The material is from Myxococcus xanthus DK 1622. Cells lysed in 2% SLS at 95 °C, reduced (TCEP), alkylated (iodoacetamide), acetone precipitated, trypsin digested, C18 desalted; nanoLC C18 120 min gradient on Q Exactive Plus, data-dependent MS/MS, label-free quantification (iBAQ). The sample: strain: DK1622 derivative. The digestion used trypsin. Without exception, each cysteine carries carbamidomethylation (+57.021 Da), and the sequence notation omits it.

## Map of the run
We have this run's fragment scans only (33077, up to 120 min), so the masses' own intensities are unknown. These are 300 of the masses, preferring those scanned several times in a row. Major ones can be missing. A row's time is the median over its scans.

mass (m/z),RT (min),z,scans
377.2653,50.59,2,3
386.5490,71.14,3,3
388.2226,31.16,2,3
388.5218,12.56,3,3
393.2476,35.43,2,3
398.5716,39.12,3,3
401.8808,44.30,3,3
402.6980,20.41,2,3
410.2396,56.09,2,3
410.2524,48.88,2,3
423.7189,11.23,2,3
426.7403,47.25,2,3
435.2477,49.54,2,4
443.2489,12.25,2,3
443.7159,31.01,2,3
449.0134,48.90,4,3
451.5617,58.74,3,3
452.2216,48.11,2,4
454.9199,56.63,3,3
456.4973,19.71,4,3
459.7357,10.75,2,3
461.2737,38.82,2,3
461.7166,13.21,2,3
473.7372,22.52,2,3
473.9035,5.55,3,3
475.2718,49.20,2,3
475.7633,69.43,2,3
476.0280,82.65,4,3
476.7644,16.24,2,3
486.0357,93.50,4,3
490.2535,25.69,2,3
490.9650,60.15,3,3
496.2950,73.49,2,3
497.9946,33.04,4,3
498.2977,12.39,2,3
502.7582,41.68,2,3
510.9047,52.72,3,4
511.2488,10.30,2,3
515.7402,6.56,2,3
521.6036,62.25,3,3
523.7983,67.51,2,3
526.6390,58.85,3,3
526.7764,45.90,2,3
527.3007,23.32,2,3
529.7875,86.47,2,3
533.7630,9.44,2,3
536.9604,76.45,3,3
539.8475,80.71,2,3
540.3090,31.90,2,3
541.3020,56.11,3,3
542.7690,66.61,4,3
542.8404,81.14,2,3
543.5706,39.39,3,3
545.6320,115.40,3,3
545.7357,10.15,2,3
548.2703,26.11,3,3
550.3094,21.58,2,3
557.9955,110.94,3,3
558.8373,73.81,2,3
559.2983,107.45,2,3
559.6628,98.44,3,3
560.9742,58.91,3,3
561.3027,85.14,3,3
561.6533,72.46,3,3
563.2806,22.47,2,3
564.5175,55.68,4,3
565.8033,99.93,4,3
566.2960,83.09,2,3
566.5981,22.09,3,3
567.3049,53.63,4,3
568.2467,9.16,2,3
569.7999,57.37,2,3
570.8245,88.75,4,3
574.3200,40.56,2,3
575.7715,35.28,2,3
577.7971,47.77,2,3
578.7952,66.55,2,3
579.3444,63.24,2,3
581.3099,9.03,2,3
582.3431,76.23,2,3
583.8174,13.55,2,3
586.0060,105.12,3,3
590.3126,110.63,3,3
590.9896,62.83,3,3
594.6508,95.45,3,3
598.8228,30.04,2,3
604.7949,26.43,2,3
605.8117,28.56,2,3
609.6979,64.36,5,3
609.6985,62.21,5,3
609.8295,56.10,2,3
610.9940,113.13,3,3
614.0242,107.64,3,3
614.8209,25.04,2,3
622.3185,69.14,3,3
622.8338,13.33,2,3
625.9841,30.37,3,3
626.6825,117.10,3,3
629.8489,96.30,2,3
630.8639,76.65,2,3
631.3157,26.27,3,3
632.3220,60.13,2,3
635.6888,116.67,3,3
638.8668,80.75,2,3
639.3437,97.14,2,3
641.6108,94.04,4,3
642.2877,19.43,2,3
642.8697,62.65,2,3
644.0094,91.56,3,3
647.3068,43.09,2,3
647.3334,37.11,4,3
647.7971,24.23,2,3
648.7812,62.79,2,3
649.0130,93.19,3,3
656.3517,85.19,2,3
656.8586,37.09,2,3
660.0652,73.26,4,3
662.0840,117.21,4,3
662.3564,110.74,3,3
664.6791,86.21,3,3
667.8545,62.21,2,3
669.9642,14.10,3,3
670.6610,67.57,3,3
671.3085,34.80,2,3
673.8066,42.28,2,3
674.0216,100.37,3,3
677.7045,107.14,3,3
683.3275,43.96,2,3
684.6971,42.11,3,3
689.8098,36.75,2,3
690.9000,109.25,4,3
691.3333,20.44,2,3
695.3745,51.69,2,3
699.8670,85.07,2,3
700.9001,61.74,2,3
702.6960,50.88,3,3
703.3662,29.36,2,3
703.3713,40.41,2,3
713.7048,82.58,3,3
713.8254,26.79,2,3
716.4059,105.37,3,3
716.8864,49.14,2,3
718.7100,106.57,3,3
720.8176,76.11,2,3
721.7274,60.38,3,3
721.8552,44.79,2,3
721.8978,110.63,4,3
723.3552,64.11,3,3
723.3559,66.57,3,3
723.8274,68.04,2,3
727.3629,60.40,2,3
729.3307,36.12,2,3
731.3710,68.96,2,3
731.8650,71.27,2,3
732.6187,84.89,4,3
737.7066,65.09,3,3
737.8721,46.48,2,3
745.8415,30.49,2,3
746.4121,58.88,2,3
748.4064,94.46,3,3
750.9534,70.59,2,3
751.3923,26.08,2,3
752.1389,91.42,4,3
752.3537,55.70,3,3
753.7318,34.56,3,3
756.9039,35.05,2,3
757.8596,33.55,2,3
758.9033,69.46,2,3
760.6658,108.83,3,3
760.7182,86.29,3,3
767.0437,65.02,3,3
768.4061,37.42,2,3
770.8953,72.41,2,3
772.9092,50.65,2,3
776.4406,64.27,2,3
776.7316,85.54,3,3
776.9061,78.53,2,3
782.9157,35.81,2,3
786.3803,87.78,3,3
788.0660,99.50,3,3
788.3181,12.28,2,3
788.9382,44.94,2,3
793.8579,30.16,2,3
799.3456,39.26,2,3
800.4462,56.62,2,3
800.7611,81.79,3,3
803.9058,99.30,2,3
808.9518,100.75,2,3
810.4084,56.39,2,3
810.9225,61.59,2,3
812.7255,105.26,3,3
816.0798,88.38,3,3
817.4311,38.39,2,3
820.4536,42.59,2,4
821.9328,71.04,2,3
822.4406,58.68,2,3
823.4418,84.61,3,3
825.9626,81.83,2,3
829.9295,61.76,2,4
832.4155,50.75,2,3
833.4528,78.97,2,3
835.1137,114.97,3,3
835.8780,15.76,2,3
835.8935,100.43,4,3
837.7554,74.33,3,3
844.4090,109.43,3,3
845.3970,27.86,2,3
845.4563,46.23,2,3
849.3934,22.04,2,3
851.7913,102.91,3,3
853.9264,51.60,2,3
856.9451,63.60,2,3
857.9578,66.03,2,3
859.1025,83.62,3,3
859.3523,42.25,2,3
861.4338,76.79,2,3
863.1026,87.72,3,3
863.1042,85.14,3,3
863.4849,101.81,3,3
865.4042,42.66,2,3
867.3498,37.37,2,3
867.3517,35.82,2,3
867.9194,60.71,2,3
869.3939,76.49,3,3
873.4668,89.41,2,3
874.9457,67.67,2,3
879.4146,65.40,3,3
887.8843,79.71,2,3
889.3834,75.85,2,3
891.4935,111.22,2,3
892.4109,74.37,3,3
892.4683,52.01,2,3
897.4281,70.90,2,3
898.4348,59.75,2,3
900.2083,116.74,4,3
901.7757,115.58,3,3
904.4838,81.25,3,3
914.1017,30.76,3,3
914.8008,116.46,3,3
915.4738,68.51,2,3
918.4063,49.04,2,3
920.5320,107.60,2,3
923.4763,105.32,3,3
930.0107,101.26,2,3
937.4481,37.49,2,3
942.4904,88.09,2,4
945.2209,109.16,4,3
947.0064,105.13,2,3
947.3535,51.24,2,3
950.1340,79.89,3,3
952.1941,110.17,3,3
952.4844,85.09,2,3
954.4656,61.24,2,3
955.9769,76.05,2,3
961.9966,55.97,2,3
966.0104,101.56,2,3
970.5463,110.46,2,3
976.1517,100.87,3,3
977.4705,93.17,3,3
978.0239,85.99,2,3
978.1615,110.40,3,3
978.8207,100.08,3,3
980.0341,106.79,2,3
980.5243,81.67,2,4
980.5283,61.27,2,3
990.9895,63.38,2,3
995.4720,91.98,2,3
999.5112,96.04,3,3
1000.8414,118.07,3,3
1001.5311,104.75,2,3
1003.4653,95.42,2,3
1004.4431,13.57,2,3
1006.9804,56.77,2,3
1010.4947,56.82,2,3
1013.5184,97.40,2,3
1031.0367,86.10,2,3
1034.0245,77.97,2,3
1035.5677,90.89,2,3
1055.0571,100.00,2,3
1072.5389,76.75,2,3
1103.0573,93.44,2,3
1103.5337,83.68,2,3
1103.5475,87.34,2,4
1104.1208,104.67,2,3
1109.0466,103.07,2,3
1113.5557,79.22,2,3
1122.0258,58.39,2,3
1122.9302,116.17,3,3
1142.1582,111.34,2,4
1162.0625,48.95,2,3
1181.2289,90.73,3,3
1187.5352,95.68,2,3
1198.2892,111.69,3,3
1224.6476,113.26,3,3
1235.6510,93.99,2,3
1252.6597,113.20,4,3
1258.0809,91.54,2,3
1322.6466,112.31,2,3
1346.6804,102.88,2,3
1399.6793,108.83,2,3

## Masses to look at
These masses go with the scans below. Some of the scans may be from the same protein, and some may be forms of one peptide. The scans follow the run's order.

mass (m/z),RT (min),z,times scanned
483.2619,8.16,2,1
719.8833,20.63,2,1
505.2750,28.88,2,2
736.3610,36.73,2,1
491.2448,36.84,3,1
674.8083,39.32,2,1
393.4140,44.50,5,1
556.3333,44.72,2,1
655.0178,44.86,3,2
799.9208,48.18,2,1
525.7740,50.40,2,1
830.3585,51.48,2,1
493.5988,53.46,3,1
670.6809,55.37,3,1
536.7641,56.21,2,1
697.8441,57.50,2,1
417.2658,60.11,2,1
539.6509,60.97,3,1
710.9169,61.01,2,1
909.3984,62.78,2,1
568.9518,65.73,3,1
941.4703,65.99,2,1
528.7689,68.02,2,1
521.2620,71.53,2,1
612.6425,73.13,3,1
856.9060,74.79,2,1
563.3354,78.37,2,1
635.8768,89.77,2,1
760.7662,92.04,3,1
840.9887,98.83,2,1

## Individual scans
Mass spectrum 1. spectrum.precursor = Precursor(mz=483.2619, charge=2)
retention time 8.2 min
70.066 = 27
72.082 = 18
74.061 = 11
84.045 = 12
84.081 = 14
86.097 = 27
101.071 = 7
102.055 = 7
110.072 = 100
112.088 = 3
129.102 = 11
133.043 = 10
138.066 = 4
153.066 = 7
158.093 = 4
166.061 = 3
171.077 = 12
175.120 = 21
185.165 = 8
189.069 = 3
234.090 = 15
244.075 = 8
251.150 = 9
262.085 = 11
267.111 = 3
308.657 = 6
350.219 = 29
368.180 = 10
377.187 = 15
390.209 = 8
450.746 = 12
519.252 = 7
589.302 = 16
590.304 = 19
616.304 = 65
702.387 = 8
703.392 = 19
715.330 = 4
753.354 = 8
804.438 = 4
Possible sequences:
#1 VLHPETGGR (99%)
Fragment annotation: 70.066 imm P | 72.082 imm V | 74.061 imm T | 84.045 imm E-H2O | 86.097 imm L/I | 102.055 imm E | 110.072 imm H | 112.088 imm R-NH3 | 158.093 y1-NH3 | 175.120 y1 | 185.165 a2 | 251.150 LH internal | 308.657 y6++ | 350.219 b3 | 368.180 y7-H2O++ | 377.187 y7++ | 390.209 y4 | 519.252 y5 | 616.304 y6 | 753.354 y7

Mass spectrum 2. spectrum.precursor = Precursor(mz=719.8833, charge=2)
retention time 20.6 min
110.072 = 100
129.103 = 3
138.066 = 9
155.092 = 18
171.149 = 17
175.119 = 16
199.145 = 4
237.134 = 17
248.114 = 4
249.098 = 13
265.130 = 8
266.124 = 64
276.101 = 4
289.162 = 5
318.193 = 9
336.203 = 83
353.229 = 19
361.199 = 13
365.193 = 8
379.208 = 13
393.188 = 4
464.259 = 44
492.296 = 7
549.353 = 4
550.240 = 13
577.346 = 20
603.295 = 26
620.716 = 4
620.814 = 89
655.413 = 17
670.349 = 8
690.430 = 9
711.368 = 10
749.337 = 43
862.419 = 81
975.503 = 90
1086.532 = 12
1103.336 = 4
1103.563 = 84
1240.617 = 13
Possible sequences:
#1 VVHQIIQACQSR (99%)
Fragment annotation: 110.072 imm H | 171.149 a2 | 175.119 y1 | 199.145 b2 | 237.134 VH internal | 266.124 HQ internal | 318.193 b3-H2O | 336.203 b3 | 365.193 VHQ internal | 379.208 HQI internal | 464.259 b4 | 492.296 HQII internal | 549.353 a5 | 550.240 y4 | 577.346 b5 | 620.814 y10++ | 670.349 y11++ | 690.430 b6 | 711.368 p-NH3++ | 749.337 y6 | 862.419 y7 | 975.503 y8 | 1086.532 y9-NH3 | 1103.563 y9 | 1240.617 y10

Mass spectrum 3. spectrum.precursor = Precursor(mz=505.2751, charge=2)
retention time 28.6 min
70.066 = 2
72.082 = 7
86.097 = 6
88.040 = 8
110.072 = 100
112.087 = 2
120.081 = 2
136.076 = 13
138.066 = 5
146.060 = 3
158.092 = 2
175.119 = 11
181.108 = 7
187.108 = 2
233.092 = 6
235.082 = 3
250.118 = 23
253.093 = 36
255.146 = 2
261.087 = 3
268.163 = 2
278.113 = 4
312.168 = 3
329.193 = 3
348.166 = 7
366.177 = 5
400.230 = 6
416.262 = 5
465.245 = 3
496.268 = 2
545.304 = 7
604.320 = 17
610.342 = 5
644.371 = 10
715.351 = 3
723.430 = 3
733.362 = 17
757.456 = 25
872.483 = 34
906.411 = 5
Possible sequences:
#1 HDLVEQLR (99%)
Fragment annotation: 72.082 imm V | 86.097 imm L/I | 88.040 imm D | 110.072 imm H | 112.087 imm R-NH3 | 158.092 y1-NH3 | 175.119 y1 | 235.082 b2-H2O | 253.093 b2 | 348.166 b3-H2O | 366.177 b3 | 416.262 y3 | 465.245 b4 | 496.268 p-H2O++ | 545.304 y4 | 644.371 y5 | 757.456 y6 | 872.483 y7
Another precursor seems to contribute: NYEGFAGPR, charge 2, m/z 505.74; its peaks: 278.113 b2 | 329.193 y3 | 400.230 y4 | 604.320 y6 | 733.362 y7

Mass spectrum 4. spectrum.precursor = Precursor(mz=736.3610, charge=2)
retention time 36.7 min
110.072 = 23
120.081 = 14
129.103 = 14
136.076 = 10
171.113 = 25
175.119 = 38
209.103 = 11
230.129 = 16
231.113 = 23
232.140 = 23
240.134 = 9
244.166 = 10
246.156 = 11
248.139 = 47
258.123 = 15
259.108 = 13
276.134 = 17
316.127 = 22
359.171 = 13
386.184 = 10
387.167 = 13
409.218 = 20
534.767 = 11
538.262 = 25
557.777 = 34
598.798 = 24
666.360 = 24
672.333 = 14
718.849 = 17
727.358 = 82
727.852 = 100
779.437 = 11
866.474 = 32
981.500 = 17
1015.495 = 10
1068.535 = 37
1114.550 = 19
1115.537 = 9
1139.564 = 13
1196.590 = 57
Possible sequences:
#1 QFGASDSLKEYAR (99%)
Fragment annotation: 120.081 imm F | 136.076 imm Y | 175.119 y1 | 246.156 y2 | 248.139 a2 | 258.123 b2-H2O | 259.108 b2-NH3 | 276.134 b2 | 316.127 b3-NH3 | 386.184 b4-H2O | 387.167 b4-NH3 | 409.218 y3 | 534.767 y9++ | 538.262 y4 | 598.798 y11++ | 666.360 y5 | 672.333 y12++ | 727.358 p-H2O++ | 727.852 p-NH3++ | 779.437 y6 | 866.474 y7 | 981.500 y8 | 1068.535 y9 | 1139.564 y10 | 1196.590 y11

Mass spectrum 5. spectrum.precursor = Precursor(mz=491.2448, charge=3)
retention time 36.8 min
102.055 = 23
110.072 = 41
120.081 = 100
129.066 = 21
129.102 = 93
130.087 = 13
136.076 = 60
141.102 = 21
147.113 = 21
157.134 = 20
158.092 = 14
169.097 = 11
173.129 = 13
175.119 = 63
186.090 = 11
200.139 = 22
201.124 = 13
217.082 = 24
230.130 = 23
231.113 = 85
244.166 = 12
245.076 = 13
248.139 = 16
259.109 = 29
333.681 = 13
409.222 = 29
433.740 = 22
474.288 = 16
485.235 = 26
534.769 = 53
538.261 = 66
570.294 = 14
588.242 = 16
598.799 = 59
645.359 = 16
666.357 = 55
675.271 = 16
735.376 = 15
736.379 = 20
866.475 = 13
Same neutral mass as scan 4, in a different charge state and at about the same time. The peaks in common include scan 4's y1, y3, y4, y5, y7, y9++ and y11++.
Possible sequences:
#1 QFGASDSLKEYAR (99%)
Fragment annotation: 102.055 imm E | 120.081 imm F | 129.066 GA internal | 136.076 imm Y | 158.092 y1-NH3 | 173.129 SL-CO internal | 175.119 y1 | 201.124 SL internal | 248.139 a2 | 259.109 b2-NH3 | 333.681 y5++ | 409.222 y3 | 433.740 y7++ | 534.769 y9++ | 538.261 y4 | 570.294 y10++ | 588.242 b6-H2O | 598.799 y11++ | 666.357 y5 | 675.271 b7-H2O | 866.475 y7

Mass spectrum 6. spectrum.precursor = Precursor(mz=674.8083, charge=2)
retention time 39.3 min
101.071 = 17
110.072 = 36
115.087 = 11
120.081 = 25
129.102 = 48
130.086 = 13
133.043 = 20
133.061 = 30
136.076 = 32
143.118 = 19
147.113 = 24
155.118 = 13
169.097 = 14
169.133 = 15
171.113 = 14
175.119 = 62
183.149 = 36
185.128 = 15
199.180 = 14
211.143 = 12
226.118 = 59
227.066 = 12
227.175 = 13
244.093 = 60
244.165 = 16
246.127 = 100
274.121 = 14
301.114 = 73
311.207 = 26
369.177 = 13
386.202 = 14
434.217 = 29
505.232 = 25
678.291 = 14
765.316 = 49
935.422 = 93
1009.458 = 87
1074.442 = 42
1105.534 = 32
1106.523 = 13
Possible sequences:
#1 DQGIGISEDGMAR (90%)
Fragment annotation: 101.071 imm Q | 175.119 y1 | 227.066 b2-NH3 | 244.093 b2 | 301.114 b3 | 434.217 y4 | 678.291 y6 | 765.316 y7 | 935.422 y9 | 1105.534 y11

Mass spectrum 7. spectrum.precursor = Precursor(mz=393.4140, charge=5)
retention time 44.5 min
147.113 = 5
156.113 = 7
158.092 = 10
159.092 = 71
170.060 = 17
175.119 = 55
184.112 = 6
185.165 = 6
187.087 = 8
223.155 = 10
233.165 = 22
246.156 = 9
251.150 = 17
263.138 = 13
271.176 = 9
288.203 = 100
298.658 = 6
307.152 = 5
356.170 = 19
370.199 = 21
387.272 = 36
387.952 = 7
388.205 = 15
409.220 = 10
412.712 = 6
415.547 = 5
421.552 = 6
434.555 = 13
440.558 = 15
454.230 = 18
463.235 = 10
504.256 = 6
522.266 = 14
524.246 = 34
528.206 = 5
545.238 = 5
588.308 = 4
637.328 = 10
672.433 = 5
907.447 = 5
Possible sequences:
#1 HLHHADITIHSGAWVLR (99%)
Fragment annotation: 158.092 y1-NH3 | 159.092 imm W | 175.119 y1 | 223.155 a2 | 251.150 b2 | 263.138 b4++ | 271.176 y2-NH3 | 288.203 y2 | 298.658 b5++ | 356.170 b6++ | 370.199 b3-H2O | 387.272 y3 | 388.205 b3 | 412.712 b7++ | 421.552 b11+++ | 440.558 b12+++ | 454.230 b8-H2O++ | 463.235 b8++ | 588.308 b10++ | 907.447 b8-H2O

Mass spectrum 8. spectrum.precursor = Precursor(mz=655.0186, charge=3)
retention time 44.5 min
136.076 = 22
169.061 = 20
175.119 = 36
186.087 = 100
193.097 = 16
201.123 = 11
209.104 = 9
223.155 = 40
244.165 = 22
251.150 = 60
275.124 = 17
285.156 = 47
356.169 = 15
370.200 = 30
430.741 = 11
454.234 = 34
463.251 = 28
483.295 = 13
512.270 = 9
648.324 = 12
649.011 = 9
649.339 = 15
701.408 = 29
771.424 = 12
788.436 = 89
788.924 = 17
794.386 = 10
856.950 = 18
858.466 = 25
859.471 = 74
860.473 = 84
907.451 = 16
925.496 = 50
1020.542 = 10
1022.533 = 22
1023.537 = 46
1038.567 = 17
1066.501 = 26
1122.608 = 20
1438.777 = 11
The same neutral mass as scan 7, in a different charge state and at about the same time. Shared peaks include scan 7's b2, b6++ and y1.
Possible sequences:
#1 HLHHADITIHSGAWVLR (90%)
Fragment annotation: 175.119 y1 | 209.104 HA internal | 223.155 a2 | 251.150 b2 | 275.124 HH internal | 356.169 b6++ | 370.200 b3-H2O | 454.234 b8-H2O++ | 463.251 y8++ | 649.011 p-H2O+++ | 649.339 p-NH3+++ | 701.408 y6 | 788.436 y7 | 856.950 y15++ | 907.451 b8-H2O | 925.496 y8 | 1020.542 b9-H2O | 1122.608 y10-NH3 | 1438.777 y13

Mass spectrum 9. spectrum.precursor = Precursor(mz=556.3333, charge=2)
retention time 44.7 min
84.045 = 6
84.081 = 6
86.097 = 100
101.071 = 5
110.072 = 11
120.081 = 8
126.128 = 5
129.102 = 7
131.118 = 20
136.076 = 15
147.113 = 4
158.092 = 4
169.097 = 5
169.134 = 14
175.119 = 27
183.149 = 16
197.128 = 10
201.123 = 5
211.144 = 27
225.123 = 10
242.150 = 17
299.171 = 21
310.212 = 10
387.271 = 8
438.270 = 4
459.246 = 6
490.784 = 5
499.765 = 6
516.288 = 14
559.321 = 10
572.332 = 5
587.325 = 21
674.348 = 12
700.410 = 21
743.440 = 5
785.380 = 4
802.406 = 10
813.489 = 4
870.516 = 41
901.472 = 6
Possible sequences:
#1 LQGLLAGQGVR (99%)
Fragment annotation: 84.045 imm Q-NH3 | 86.097 imm L/I | 101.071 imm Q | 158.092 y1-NH3 | 175.119 y1 | 225.123 b2-NH3 | 242.150 b2 | 299.171 b3 | 516.288 y5 | 587.325 y6 | 700.410 y7 | 813.489 y8 | 870.516 y9

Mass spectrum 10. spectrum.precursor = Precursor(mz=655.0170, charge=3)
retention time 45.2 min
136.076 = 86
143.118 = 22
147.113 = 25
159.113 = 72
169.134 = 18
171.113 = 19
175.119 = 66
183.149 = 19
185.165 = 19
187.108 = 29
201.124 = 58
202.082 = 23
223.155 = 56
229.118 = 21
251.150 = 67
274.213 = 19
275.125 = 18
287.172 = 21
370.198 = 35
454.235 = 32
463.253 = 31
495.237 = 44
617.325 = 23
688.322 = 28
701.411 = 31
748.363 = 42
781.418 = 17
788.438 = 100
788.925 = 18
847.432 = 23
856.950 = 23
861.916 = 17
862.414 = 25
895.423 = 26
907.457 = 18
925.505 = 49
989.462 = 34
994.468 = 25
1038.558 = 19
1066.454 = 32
The same precursor as scan 8. Recurring here: that scan's b2, y1, y6, y7, y8, y8++ and y15++.
Possible sequences:
#1 HLHHADITIHSGAWVLR (90%)
Fragment annotation: 175.119 y1 | 223.155 a2 | 251.150 b2 | 370.198 b3-H2O | 454.235 b8-H2O++ | 463.253 y8++ | 701.411 y6 | 788.438 y7 | 856.950 y15++ | 907.457 b8-H2O | 925.505 y8 | 1038.558 b9

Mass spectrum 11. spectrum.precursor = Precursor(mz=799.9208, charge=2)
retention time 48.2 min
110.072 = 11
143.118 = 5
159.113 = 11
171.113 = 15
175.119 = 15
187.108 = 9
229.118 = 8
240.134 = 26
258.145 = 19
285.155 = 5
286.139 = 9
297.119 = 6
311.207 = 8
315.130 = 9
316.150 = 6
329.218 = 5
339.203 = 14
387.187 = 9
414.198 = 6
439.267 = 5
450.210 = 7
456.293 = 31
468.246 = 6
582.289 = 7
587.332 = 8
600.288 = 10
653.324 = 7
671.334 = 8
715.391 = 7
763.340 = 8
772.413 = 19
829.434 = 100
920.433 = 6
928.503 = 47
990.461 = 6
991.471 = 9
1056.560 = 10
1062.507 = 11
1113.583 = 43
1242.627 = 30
Possible sequences:
#1 VASVEGQVGGGAMPLAR (99%)
Fragment annotation: 143.118 a2 | 159.113 SV-CO internal | 171.113 b2 | 175.119 y1 | 187.108 SV internal | 240.134 b3-H2O | 258.145 b3 | 285.155 GQV internal | 297.119 EGQ-H2O internal | 315.130 EGQ internal | 316.150 SVE internal | 339.203 b4-H2O | 387.187 ASVE internal | 414.198 VEGQ internal | 439.267 y4-NH3 | 456.293 y4 | 468.246 b5-H2O | 587.332 y5 | 653.324 b7-H2O | 671.334 b7 | 715.391 y7 | 772.413 y8 | 829.434 y9 | 928.503 y10 | 1056.560 y11 | 1113.583 y12 | 1242.627 y13
Another precursor seems to contribute: DIGLHAAGVPTDMGSR, charge 2, m/z 798.89; its peaks: 229.118 b2 | 286.139 b3 | 450.210 y4 | 763.340 y7 | 990.461 y10

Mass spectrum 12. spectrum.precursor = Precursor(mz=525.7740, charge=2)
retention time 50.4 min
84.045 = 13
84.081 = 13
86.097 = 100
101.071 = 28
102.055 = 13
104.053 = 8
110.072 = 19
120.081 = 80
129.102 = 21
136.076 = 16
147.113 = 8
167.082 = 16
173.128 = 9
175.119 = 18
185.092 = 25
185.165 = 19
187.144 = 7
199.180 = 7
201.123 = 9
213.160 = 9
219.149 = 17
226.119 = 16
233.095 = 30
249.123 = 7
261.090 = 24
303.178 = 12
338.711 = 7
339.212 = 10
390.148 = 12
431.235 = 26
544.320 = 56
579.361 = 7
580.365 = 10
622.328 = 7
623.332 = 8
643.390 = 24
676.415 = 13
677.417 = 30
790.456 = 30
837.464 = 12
Possible sequences:
#1 EMFVIQAGR (99%)
Fragment annotation: 84.045 imm E-H2O | 86.097 imm L/I | 101.071 imm Q | 102.055 a1 | 104.053 imm M | 120.081 imm F | 175.119 y1 | 185.165 VI-CO internal | 213.160 VI internal | 233.095 a2 | 261.090 b2 | 303.178 y3 | 390.148 b3-H2O | 431.235 y4 | 544.320 y5 | 643.390 y6 | 790.456 y7

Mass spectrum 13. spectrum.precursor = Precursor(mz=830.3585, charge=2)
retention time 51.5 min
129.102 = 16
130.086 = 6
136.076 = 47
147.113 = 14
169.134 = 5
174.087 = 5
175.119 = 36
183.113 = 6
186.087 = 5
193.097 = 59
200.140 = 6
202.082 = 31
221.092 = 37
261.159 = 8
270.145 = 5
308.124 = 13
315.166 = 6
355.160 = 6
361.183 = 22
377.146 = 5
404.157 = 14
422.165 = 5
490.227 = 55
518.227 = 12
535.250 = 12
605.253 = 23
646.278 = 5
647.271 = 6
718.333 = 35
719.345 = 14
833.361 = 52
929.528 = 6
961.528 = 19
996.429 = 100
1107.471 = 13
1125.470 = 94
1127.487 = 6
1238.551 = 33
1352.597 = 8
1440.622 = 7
Possible sequences:
#1 GYSNLEYDLDEGER (99%)
Fragment annotation: 136.076 imm Y | 174.087 SN-CO internal | 175.119 y1 | 193.097 a2 | 202.082 SN internal | 221.092 b2 | 308.124 b3 | 315.166 SNL internal | 361.183 y3 | 404.157 b4-H2O | 422.165 b4 | 490.227 y4 | 518.227 b5-NH3 | 535.250 b5 | 605.253 y5 | 646.278 b6-H2O | 647.271 b6-NH3 | 718.333 y6 | 833.361 y7 | 996.429 y8 | 1107.471 y9-H2O | 1125.470 y9 | 1238.551 y10 | 1352.597 y11

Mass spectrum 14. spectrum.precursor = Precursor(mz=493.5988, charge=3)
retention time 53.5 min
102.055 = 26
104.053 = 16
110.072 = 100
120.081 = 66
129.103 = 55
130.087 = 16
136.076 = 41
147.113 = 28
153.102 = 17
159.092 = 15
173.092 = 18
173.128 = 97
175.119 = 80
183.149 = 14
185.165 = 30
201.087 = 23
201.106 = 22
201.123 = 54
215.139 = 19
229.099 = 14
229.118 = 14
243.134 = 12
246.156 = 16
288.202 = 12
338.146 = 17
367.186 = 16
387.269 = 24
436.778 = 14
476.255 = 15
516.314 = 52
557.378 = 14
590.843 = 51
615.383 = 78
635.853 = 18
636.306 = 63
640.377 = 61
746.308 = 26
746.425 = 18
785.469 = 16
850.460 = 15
Possible sequences:
#1 EAHLGQPMVEVLR (99%)
Fragment annotation: 102.055 a1 | 104.053 imm M | 110.072 imm H | 173.092 a2 | 175.119 y1 | 201.087 b2 | 201.106 PM-CO internal | 201.123 VE-CO internal | 229.099 PM internal | 229.118 VE internal | 288.202 y2 | 338.146 b3 | 367.186 b7++ | 387.269 y3 | 516.314 y4 | 615.383 y5 | 636.306 b6 | 746.425 y6

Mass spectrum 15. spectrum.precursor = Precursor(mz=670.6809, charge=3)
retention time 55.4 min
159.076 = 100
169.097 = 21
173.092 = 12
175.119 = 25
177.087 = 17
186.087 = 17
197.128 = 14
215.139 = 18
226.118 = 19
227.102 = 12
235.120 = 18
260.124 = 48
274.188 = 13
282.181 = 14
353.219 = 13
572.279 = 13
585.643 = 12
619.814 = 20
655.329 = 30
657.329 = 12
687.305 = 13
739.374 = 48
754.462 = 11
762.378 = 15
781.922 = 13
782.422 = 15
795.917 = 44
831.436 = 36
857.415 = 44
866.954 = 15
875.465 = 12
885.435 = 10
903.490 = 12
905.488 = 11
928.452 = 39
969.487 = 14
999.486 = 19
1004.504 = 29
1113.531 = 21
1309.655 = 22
Possible sequences:
#1 KDGQYGLIEPHAPAIAATGT (99%)
Fragment annotation: 159.076 y2-H2O | 169.097 AP internal | 173.092 AT internal | 177.087 y2 | 186.087 GQ internal | 226.118 b2-H2O | 227.102 b2-NH3 | 235.120 PH internal | 260.124 y3-H2O | 282.181 PAI internal | 353.219 APAI internal | 619.814 b11++ | 655.329 b12++ | 739.374 b14++ | 762.378 b7 | 795.917 b15++ | 831.436 b16++ | 866.954 b17++ | 875.465 b8 | 1004.504 b9 | 1309.655 b12

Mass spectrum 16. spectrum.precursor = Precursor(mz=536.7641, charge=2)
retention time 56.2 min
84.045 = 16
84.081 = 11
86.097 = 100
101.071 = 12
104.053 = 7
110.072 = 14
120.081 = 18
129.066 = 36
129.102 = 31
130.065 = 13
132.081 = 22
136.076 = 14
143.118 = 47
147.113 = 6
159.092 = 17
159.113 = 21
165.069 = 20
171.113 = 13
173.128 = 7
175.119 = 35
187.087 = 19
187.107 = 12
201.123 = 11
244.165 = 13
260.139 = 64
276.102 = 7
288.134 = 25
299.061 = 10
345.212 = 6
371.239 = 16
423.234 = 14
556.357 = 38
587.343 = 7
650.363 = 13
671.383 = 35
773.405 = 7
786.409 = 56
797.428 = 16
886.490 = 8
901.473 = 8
Possible sequences:
#1 M[Oxidation]QFNITFR (99%)
Fragment annotation: 84.045 imm Q-NH3 | 86.097 imm L/I | 101.071 imm Q | 104.053 imm M | 120.081 imm F | 175.119 y1 | 276.102 b2 | 423.234 y3 | 650.363 y5 | 797.428 y6

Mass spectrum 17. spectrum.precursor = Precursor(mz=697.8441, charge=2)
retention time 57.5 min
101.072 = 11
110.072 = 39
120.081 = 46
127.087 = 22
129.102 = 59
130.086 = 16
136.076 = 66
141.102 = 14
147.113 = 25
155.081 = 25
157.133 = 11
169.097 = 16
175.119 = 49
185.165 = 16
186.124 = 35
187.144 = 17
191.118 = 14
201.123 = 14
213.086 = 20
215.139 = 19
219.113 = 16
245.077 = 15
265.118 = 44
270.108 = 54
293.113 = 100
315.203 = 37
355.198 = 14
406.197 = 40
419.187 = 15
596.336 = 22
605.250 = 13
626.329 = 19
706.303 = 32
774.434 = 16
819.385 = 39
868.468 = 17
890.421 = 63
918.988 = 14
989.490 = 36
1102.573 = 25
Possible sequences:
#1 YELVALTADEDR (99%)
Fragment annotation: 136.076 imm Y | 175.119 y1 | 187.144 LT-CO internal | 215.139 LT internal | 245.077 DE internal | 265.118 a2 | 293.113 b2 | 406.197 b3 | 419.187 y3 | 605.250 y5 | 706.303 y6 | 819.385 y7 | 890.421 y8 | 989.490 y9 | 1102.573 y10

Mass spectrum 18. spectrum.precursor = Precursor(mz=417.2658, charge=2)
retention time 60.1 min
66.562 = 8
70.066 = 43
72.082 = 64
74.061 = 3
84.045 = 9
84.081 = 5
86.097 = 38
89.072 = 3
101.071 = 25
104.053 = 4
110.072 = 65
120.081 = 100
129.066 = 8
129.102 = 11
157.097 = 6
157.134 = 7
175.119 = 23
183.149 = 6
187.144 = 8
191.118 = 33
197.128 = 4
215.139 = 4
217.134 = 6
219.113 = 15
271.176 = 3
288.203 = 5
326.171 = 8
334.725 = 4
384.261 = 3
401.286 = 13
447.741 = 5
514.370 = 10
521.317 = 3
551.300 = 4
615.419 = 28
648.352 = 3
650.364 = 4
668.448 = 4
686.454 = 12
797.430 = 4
Possible sequences:
#1 FATILLR (99%)
Fragment annotation: 74.061 imm T | 86.097 imm L/I | 120.081 imm F | 175.119 y1 | 187.144 TI-CO internal | 191.118 a2 | 197.128 TI-H2O internal | 215.139 TI internal | 219.113 b2 | 271.176 y2-NH3 | 288.203 y2 | 334.725 y6-H2O++ | 384.261 y3-NH3 | 401.286 y3 | 514.370 y4 | 615.419 y5 | 668.448 y6-H2O | 686.454 y6

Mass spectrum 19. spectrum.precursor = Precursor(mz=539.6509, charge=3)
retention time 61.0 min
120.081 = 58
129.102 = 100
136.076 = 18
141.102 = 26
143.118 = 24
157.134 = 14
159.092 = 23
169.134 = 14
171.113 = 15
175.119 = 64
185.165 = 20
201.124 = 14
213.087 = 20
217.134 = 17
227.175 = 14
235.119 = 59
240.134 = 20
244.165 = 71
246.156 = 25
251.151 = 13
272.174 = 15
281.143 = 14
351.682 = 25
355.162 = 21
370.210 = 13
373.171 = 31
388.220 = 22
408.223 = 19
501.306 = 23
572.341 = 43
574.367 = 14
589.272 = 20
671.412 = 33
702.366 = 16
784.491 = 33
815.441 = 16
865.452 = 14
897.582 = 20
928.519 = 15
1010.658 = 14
Possible sequences:
#1 EKDPHLLLVALGSPK (99%)
Fragment annotation: 129.102 y1-H2O | 143.118 VA-CO internal | 171.113 VA internal | 213.087 DP internal | 227.175 LL internal | 235.119 PH internal | 240.134 b2-H2O | 244.165 y2 | 251.151 y5++ | 351.682 b6-H2O++ | 355.162 b3-H2O | 370.210 y4-H2O | 373.171 b3 | 388.220 y4 | 408.223 b7-H2O++ | 501.306 y5 | 572.341 y6 | 574.367 y11++ | 589.272 b5-H2O | 671.412 y7 | 702.366 b6-H2O | 784.491 y8 | 815.441 b7-H2O | 897.582 y9 | 928.519 b8-H2O | 1010.658 y10

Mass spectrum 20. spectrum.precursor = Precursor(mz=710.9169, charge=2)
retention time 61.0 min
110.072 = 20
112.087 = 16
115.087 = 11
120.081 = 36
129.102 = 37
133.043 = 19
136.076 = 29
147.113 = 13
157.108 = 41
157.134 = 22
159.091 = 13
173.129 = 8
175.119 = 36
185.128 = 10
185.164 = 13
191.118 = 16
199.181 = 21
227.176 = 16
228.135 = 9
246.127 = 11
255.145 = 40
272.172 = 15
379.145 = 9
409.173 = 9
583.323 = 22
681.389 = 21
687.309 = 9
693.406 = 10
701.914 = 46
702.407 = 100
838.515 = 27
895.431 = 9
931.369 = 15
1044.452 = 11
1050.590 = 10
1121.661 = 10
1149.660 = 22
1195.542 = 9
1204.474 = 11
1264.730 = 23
Possible sequences:
#1 RPSLEPLLSGVPR (90%)
Fragment annotation: 112.087 imm R-NH3 | 157.108 y1-H2O | 175.119 y1 | 199.181 LL-CO internal | 227.176 LL internal | 255.145 y2-NH3 | 272.172 y2 | 583.323 b5 | 701.914 p-H2O++ | 702.407 p-NH3++ | 838.515 y8 | 1050.590 b10 | 1121.661 a11 | 1149.660 b11 | 1264.730 y12

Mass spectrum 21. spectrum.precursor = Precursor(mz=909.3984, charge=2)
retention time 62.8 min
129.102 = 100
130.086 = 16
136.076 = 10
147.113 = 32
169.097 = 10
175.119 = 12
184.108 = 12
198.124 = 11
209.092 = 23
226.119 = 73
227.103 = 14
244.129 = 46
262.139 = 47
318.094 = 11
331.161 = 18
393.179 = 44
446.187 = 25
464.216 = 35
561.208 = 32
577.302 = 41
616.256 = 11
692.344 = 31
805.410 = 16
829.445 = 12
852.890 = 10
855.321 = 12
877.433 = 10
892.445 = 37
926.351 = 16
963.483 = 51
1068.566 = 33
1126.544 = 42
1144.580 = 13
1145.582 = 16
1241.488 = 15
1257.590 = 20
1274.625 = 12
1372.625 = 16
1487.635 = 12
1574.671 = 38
Possible sequences:
#1 DKSDDMYASIDLAMDK (99%)
Fragment annotation: 129.102 y1-H2O | 130.086 y1-NH3 | 136.076 imm Y | 147.113 y1 | 226.119 b2-H2O | 227.103 b2-NH3 | 244.129 b2 | 262.139 y2 | 318.094 SDD internal | 331.161 b3 | 393.179 y3 | 446.187 b4 | 464.216 y4 | 561.208 b5 | 577.302 y5 | 805.410 y7 | 855.321 b7 | 892.445 y8 | 926.351 b8 | 963.483 y9 | 1126.544 y10 | 1241.488 b11 | 1257.590 y11 | 1372.625 y12 | 1487.635 y13 | 1574.671 y14

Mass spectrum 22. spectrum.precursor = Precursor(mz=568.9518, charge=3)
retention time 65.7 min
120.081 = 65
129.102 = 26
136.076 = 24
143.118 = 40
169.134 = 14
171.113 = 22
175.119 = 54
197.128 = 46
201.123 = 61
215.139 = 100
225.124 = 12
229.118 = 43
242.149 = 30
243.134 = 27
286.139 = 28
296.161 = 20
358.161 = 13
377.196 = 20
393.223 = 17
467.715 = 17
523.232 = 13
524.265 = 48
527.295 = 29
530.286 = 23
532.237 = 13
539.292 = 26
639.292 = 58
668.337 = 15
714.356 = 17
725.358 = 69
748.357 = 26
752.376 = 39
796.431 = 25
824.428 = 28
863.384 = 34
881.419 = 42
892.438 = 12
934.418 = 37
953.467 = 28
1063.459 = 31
Possible sequences:
#1 GRPLDEGVEIDFAMR (99%)
Fragment annotation: 120.081 imm F | 175.119 y1 | 286.139 EGV internal | 358.161 LDE internal | 377.196 y3 | 524.265 y4 | 539.292 b5 | 639.292 y5 | 668.337 b6 | 725.358 b7 | 752.376 y6 | 796.431 a8 | 824.428 b8 | 881.419 y7 | 953.467 b9
Another precursor seems to contribute: EIAVDLEADSMHAFR, charge 3, m/z 568.61; its peaks: 243.134 b2 | 393.223 y3 | 530.286 y4 | 748.357 y6 | 863.384 y7 | 934.418 y8 | 1063.459 y9

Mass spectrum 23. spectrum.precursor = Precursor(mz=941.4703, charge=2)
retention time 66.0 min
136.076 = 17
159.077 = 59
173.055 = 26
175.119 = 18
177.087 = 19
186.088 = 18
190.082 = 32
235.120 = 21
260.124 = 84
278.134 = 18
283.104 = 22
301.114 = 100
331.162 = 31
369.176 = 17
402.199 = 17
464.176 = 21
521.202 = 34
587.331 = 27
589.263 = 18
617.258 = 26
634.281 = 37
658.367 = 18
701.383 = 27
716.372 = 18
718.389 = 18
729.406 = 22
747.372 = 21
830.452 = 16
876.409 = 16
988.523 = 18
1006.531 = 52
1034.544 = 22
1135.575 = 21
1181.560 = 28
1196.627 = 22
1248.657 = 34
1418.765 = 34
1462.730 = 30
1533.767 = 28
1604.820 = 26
Compared with scan 15, this peptide measures about 128.09 Da lighter. Recurring here: that scan's y2. Moved by the same mass: that scan's b7 to 634.281 (b6 here), b8 to 747.372 (b7 here), b9 to 876.409 (b8 here), b12 to 1181.560 (b11 here).
Possible sequences:
#1 DGQYGLIEPHAPAIAATGT (99%)
Fragment annotation: 136.076 imm Y | 159.077 y2-H2O | 173.055 b2 | 177.087 y2 | 186.088 GQ internal | 235.120 PH internal | 260.124 y3-H2O | 278.134 y3 | 283.104 b3-H2O | 301.114 b3 | 331.162 y4-H2O | 402.199 y5-H2O | 464.176 b4 | 521.202 b5 | 587.331 PHAPAI internal | 617.258 b6-NH3 | 634.281 b6 | 701.383 y8 | 747.372 b7 | 876.409 b8 | 988.523 y11-H2O | 1006.531 y11 | 1135.575 y12 | 1181.560 b11 | 1248.657 y13 | 1418.765 y15 | 1462.730 b14 | 1533.767 b15

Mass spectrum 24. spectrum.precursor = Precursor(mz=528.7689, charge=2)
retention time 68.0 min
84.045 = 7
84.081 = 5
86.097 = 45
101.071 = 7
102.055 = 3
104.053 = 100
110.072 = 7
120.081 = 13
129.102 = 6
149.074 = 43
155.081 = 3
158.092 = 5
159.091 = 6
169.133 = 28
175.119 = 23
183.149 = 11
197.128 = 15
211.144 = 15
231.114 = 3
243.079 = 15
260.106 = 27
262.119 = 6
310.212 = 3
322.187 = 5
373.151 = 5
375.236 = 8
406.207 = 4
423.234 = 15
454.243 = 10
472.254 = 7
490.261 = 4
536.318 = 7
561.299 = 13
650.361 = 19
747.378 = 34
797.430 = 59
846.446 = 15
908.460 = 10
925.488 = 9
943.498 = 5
Relative to scan 16, the neutral mass is about 15.99 Da lighter. The peaks in common include scan 16's y1, y3, y5 and y6. Moved by the same mass: scan 16's b2 to 260.106.
Possible sequences:
#1 MQFNITFR (99%)
Fragment annotation: 84.045 imm Q-NH3 | 86.097 imm L/I | 101.071 imm Q | 104.053 imm M | 120.081 imm F | 158.092 y1-NH3 | 175.119 y1 | 243.079 b2-NH3 | 260.106 b2 | 262.119 FN internal | 322.187 y2 | 406.207 y3-NH3 | 423.234 y3 | 454.243 y7-H2O++ | 536.318 y4 | 650.361 y5 | 797.430 y6 | 908.460 y7-NH3 | 925.488 y7

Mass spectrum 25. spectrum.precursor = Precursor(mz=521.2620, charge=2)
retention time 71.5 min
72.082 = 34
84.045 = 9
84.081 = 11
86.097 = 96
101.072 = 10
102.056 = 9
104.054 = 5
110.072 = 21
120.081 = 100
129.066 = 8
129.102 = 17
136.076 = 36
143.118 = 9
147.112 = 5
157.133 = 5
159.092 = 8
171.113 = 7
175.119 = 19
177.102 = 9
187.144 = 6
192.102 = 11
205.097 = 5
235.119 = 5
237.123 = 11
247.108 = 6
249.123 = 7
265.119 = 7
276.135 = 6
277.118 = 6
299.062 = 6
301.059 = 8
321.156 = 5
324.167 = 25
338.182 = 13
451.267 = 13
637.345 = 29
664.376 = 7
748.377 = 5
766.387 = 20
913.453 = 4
Possible sequences:
#1 AGFEWLYR (99%)
Fragment annotation: 84.045 imm E-H2O | 86.097 imm L/I | 101.072 a2 | 102.056 imm E | 120.081 imm F | 129.066 b2 | 136.076 imm Y | 159.092 imm W | 175.119 y1 | 177.102 GF-CO internal | 205.097 GF internal | 249.123 FE-CO internal | 276.135 b3 | 277.118 FE internal | 321.156 y2-NH3 | 338.182 y2 | 451.267 y3 | 637.345 y4 | 748.377 y5-H2O | 766.387 y5 | 913.453 y6

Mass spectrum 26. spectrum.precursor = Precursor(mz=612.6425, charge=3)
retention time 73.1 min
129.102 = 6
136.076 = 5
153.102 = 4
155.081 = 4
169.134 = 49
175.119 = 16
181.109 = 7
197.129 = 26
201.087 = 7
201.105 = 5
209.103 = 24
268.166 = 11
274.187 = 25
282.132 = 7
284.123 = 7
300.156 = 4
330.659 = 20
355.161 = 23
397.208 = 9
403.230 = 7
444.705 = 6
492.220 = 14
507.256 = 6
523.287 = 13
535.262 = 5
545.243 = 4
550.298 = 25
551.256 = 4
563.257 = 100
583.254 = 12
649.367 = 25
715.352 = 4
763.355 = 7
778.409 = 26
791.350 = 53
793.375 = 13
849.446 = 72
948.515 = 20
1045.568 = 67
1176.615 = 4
Possible sequences:
#1 HAPGEAPMPVAEVFEVR (99%)
Fragment annotation: 155.081 PG internal | 169.134 PV-CO internal | 175.119 y1 | 181.109 a2 | 197.129 PV internal | 201.087 EA internal | 209.103 b2 | 268.166 PVA internal | 274.187 y2 | 282.132 b6++ | 284.123 PGE internal | 300.156 VAE internal | 330.659 b7++ | 355.161 APGE internal | 397.208 PVAE internal | 403.230 y3 | 444.705 b9++ | 492.220 b5 | 523.287 y9++ | 535.262 a6 | 545.243 b6-H2O | 550.298 y4 | 563.257 b6 | 583.254 PGEAPM internal | 649.367 y5 | 763.355 a8 | 778.409 y6 | 791.350 b8 | 849.446 y7 | 948.515 y8 | 1045.568 y9 | 1176.615 y10

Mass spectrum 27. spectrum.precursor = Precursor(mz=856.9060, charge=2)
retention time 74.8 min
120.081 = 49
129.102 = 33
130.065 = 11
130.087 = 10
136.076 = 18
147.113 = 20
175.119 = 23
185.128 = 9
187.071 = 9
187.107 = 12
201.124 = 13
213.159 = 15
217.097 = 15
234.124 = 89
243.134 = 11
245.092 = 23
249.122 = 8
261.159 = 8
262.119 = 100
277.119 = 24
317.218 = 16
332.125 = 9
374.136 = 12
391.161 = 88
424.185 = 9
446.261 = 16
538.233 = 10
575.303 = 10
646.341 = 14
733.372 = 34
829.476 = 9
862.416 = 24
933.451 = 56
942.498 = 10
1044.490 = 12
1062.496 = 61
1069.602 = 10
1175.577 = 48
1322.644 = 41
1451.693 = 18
Possible sequences:
#1 NFEFLEAESAEEGLK (99%)
Fragment annotation: 120.081 imm F | 129.102 y1-H2O | 130.087 y1-NH3 | 147.113 y1 | 187.071 EG internal | 234.124 a2 | 243.134 LE internal | 245.092 b2-NH3 | 249.122 FE-CO internal | 261.159 FL internal | 262.119 b2 | 277.119 FE internal | 317.218 y3 | 374.136 b3-NH3 | 391.161 b3 | 424.185 FEF internal | 446.261 y4 | 538.233 b4 | 575.303 y5 | 646.341 y6 | 733.372 y7 | 862.416 y8 | 933.451 y9 | 1044.490 y10-H2O | 1062.496 y10 | 1175.577 y11 | 1322.644 y12 | 1451.693 y13

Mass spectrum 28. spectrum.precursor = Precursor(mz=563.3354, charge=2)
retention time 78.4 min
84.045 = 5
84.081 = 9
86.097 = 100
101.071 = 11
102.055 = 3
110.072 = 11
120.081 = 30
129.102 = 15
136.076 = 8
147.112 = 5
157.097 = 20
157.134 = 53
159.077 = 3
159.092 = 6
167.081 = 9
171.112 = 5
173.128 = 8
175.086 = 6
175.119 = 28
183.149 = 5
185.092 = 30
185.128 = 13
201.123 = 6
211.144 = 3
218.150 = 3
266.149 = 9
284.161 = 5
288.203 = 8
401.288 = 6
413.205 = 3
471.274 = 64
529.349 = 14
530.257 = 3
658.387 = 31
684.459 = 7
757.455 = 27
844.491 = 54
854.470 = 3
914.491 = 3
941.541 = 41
Possible sequences:
#1 ALPSVEQLLR (99%)
Fragment annotation: 84.045 imm E-H2O | 86.097 imm L/I | 101.071 imm Q | 102.055 imm E | 157.097 PS-CO internal | 157.134 a2 | 167.081 PS-H2O internal | 175.119 y1 | 183.149 LP-CO internal | 185.092 PS internal | 185.128 b2 | 211.144 LP internal | 266.149 PSV-H2O internal | 284.161 PSV internal | 288.203 y2 | 401.288 y3 | 413.205 PSVE internal | 471.274 y8++ | 529.349 y4 | 658.387 y5 | 757.455 y6 | 844.491 y7 | 941.541 y8

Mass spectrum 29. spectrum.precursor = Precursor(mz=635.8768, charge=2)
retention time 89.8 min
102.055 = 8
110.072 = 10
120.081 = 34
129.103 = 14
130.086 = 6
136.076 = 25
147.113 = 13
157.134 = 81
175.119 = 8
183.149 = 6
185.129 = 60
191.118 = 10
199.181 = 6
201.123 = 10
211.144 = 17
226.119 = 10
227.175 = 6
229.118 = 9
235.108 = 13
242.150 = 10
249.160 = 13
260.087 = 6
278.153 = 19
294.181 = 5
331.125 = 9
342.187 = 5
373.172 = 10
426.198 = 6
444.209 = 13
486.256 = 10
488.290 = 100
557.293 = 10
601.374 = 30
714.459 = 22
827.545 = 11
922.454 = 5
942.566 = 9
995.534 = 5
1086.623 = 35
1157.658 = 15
Possible sequences:
#1 IAGSDLILPLMK (99%)
Fragment annotation: 129.103 y1-H2O | 130.086 y1-NH3 | 147.113 y1 | 157.134 a2 | 183.149 LP-CO internal | 185.129 b2 | 199.181 LI-CO internal | 201.123 DL-CO internal | 211.144 LP internal | 227.175 LI internal | 229.118 DL internal | 242.150 b3 | 260.087 GSD internal | 278.153 y2 | 331.125 AGSD internal | 342.187 PLM internal | 373.172 GSDL internal | 426.198 b5-H2O | 444.209 b5 | 488.290 y4 | 557.293 b6 | 601.374 y5 | 714.459 y6 | 827.545 y7 | 942.566 y8 | 1086.623 y10 | 1157.658 y11

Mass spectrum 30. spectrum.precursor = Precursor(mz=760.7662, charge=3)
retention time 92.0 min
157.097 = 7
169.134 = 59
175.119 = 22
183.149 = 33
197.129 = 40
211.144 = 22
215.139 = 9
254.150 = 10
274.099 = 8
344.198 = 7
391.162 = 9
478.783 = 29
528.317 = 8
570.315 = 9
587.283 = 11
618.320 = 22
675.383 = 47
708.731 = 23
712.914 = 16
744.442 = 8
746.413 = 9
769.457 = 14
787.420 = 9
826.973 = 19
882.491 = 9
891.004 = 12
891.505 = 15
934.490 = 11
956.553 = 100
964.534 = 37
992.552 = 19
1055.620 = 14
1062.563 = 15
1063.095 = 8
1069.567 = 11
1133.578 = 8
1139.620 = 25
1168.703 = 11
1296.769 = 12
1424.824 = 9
Possible sequences:
#1 GVPVFQDLGAGALVPLKGEGLSR (90%)
Fragment annotation: 157.097 b2 | 169.134 VP-CO internal | 175.119 y1 | 183.149 PL-CO internal | 197.129 VP internal | 211.144 PL internal | 254.150 b3 | 344.198 PVF internal | 391.162 FQD internal | 478.783 y9++ | 528.317 y10++ | 587.283 PVFQD internal | 618.320 y6 | 708.731 y21+++ | 712.914 y15++ | 746.413 y7 | 769.457 y16++ | 826.973 y17++ | 882.491 y18-NH3++ | 891.004 y18++ | 891.505 y18++ isotope | 956.553 y9 | 964.534 y19++ | 1055.620 y10 | 1168.703 y11 | 1296.769 y13 | 1424.824 y15

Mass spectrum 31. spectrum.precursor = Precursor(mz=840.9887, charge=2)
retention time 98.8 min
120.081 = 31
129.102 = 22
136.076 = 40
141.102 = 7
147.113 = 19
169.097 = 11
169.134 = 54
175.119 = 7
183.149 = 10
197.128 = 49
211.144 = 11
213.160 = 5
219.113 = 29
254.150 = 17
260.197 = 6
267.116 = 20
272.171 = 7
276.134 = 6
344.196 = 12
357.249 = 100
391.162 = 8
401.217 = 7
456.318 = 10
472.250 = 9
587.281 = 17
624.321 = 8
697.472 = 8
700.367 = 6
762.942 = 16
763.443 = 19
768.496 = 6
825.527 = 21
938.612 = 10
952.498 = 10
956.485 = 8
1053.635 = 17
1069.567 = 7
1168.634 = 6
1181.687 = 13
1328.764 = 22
Against scan 30, the neutral mass is about 599.31 Da lighter. Shared peaks include that scan's b3. Shifted by that mass: scan 30's y9 to 357.249 (y3 here), y10 to 456.318 (y4 here), y15 to 825.527 (y9 here).
Possible sequences:
#1 GVPVFQDLGAGALVPLK (99%)
Fragment annotation: 120.081 imm F | 129.102 a2 | 147.113 y1 | 169.134 VP-CO internal | 183.149 PL-CO internal | 197.128 VP internal | 211.144 PL internal | 213.160 LV internal | 254.150 b3 | 260.197 y2 | 276.134 FQ internal | 344.196 PVF internal | 357.249 y3 | 391.162 FQD internal | 456.318 y4 | 587.281 PVFQD internal | 700.367 PVFQDL internal | 762.942 y15++ | 763.443 y15++ isotope | 768.496 y8 | 825.527 y9 | 938.612 y10 | 1053.635 y11 | 1181.687 y12 | 1328.764 y13

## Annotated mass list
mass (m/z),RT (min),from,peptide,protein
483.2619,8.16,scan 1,VLHPETGGR,SnoaL-like domain-containing protein (Q1D9P4)
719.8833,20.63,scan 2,VVHQIIQACQSR,Cyclic nucleotide-binding domain protein (Q1D8V4)
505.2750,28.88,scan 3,HDLVEQLR,yfiA
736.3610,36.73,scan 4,QFGASDSLKEYAR,yfiA
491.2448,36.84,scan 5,QFGASDSLKEYAR,yfiA
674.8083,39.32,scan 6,DQGIGISEDGMAR,histidine kinase (Q1CWY7)
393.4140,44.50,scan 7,HLHHADITIHSGAWVLR,yfiA
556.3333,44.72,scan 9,LQGLLAGQGVR,selA
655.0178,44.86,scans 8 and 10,HLHHADITIHSGAWVLR,yfiA
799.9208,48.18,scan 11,VASVEGQVGGGAMPLAR,selA
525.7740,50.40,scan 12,EMFVIQAGR,Cyclic nucleotide-binding domain protein (Q1D8V4)
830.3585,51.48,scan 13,GYSNLEYDLDEGER,selA
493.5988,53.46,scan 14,EAHLGQPMVEVLR,histidine kinase (Q1CWY7)
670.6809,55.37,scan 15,KDGQYGLIEPHAPAIAATGT,yfiA
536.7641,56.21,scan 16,M[Oxidation]QFNITFR,yfiA
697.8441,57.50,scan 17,YELVALTADEDR,SnoaL-like domain-containing protein (Q1D9P4)
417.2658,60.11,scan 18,FATILLR,"Glycosyl transferase, WecB/TagA/CpsF family (Q1CVL7)"
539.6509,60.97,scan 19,EKDPHLLLVALGSPK,"Glycosyl transferase, WecB/TagA/CpsF family (Q1CVL7)"
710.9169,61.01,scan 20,RPSLEPLLSGVPR,selA
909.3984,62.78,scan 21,DKSDDMYASIDLAMDK,yfiA
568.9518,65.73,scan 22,GRPLDEGVEIDFAMR,Cyclic nucleotide-binding domain protein (Q1D8V4)
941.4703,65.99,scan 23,DGQYGLIEPHAPAIAATGT,yfiA
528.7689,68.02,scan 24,MQFNITFR,yfiA
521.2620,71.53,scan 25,AGFEWLYR,"Glycosyl transferase, WecB/TagA/CpsF family (Q1CVL7)"
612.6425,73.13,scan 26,HAPGEAPMPVAEVFEVR,SnoaL-like domain-containing protein (Q1D9P4)
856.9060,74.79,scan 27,NFEFLEAESAEEGLK,Response regulator (Q1CZJ2)
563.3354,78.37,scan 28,ALPSVEQLLR,selA
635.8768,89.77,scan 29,IAGSDLILPLMK,"Glycosyl transferase, WecB/TagA/CpsF family (Q1CVL7)"
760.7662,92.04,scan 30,GVPVFQDLGAGALVPLKGEGLSR,selA
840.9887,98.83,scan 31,GVPVFQDLGAGALVPLK,selA

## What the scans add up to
- Scans 1, 17 and 26: 3 peptides of SnoaL-like domain-containing protein (MXAN_2409, Q1D9P4). These scans cover residues 42-50, 73-84 and 92-108 of its 120 residues.
- Scans 2, 12 and 22: 3 peptides of Cyclic nucleotide-binding domain protein (MXAN_2702, Q1D8V4). These scans cover residues 30-38 and 133-159 of its 216 residues.
- Scans 3, 4, 5, 7, 8, 10, 15, 16, 21, 23 and 24: 7 peptides of Ribosome hibernation promoting factor (yfiA, Q1DDE8). These scans cover residues 1-21, 46-62, 65-80, 105-112 and 202-221 of its 221 residues.
- Scans 6 and 14: 2 peptides of histidine kinase (MXAN_6971, Q1CWY7). These scans cover residues 64-76 and 333-345 of its 411 residues.
- Scans 9, 11, 13, 20, 28, 30 and 31: 7 peptides of L-seryl-tRNA(Sec) selenium transferase (selA, Q1D729). These scans cover residues 18-40, 117-130, 255-277, 372-382 and 385-401 of its 465 residues.
- Scans 18, 19, 25 and 29: 4 peptides of Glycosyl transferase, WecB/TagA/CpsF family (MXAN_7451, Q1CVL7). These scans cover residues 101-112, 172-186, 227-234 and 253-259 of its 271 residues.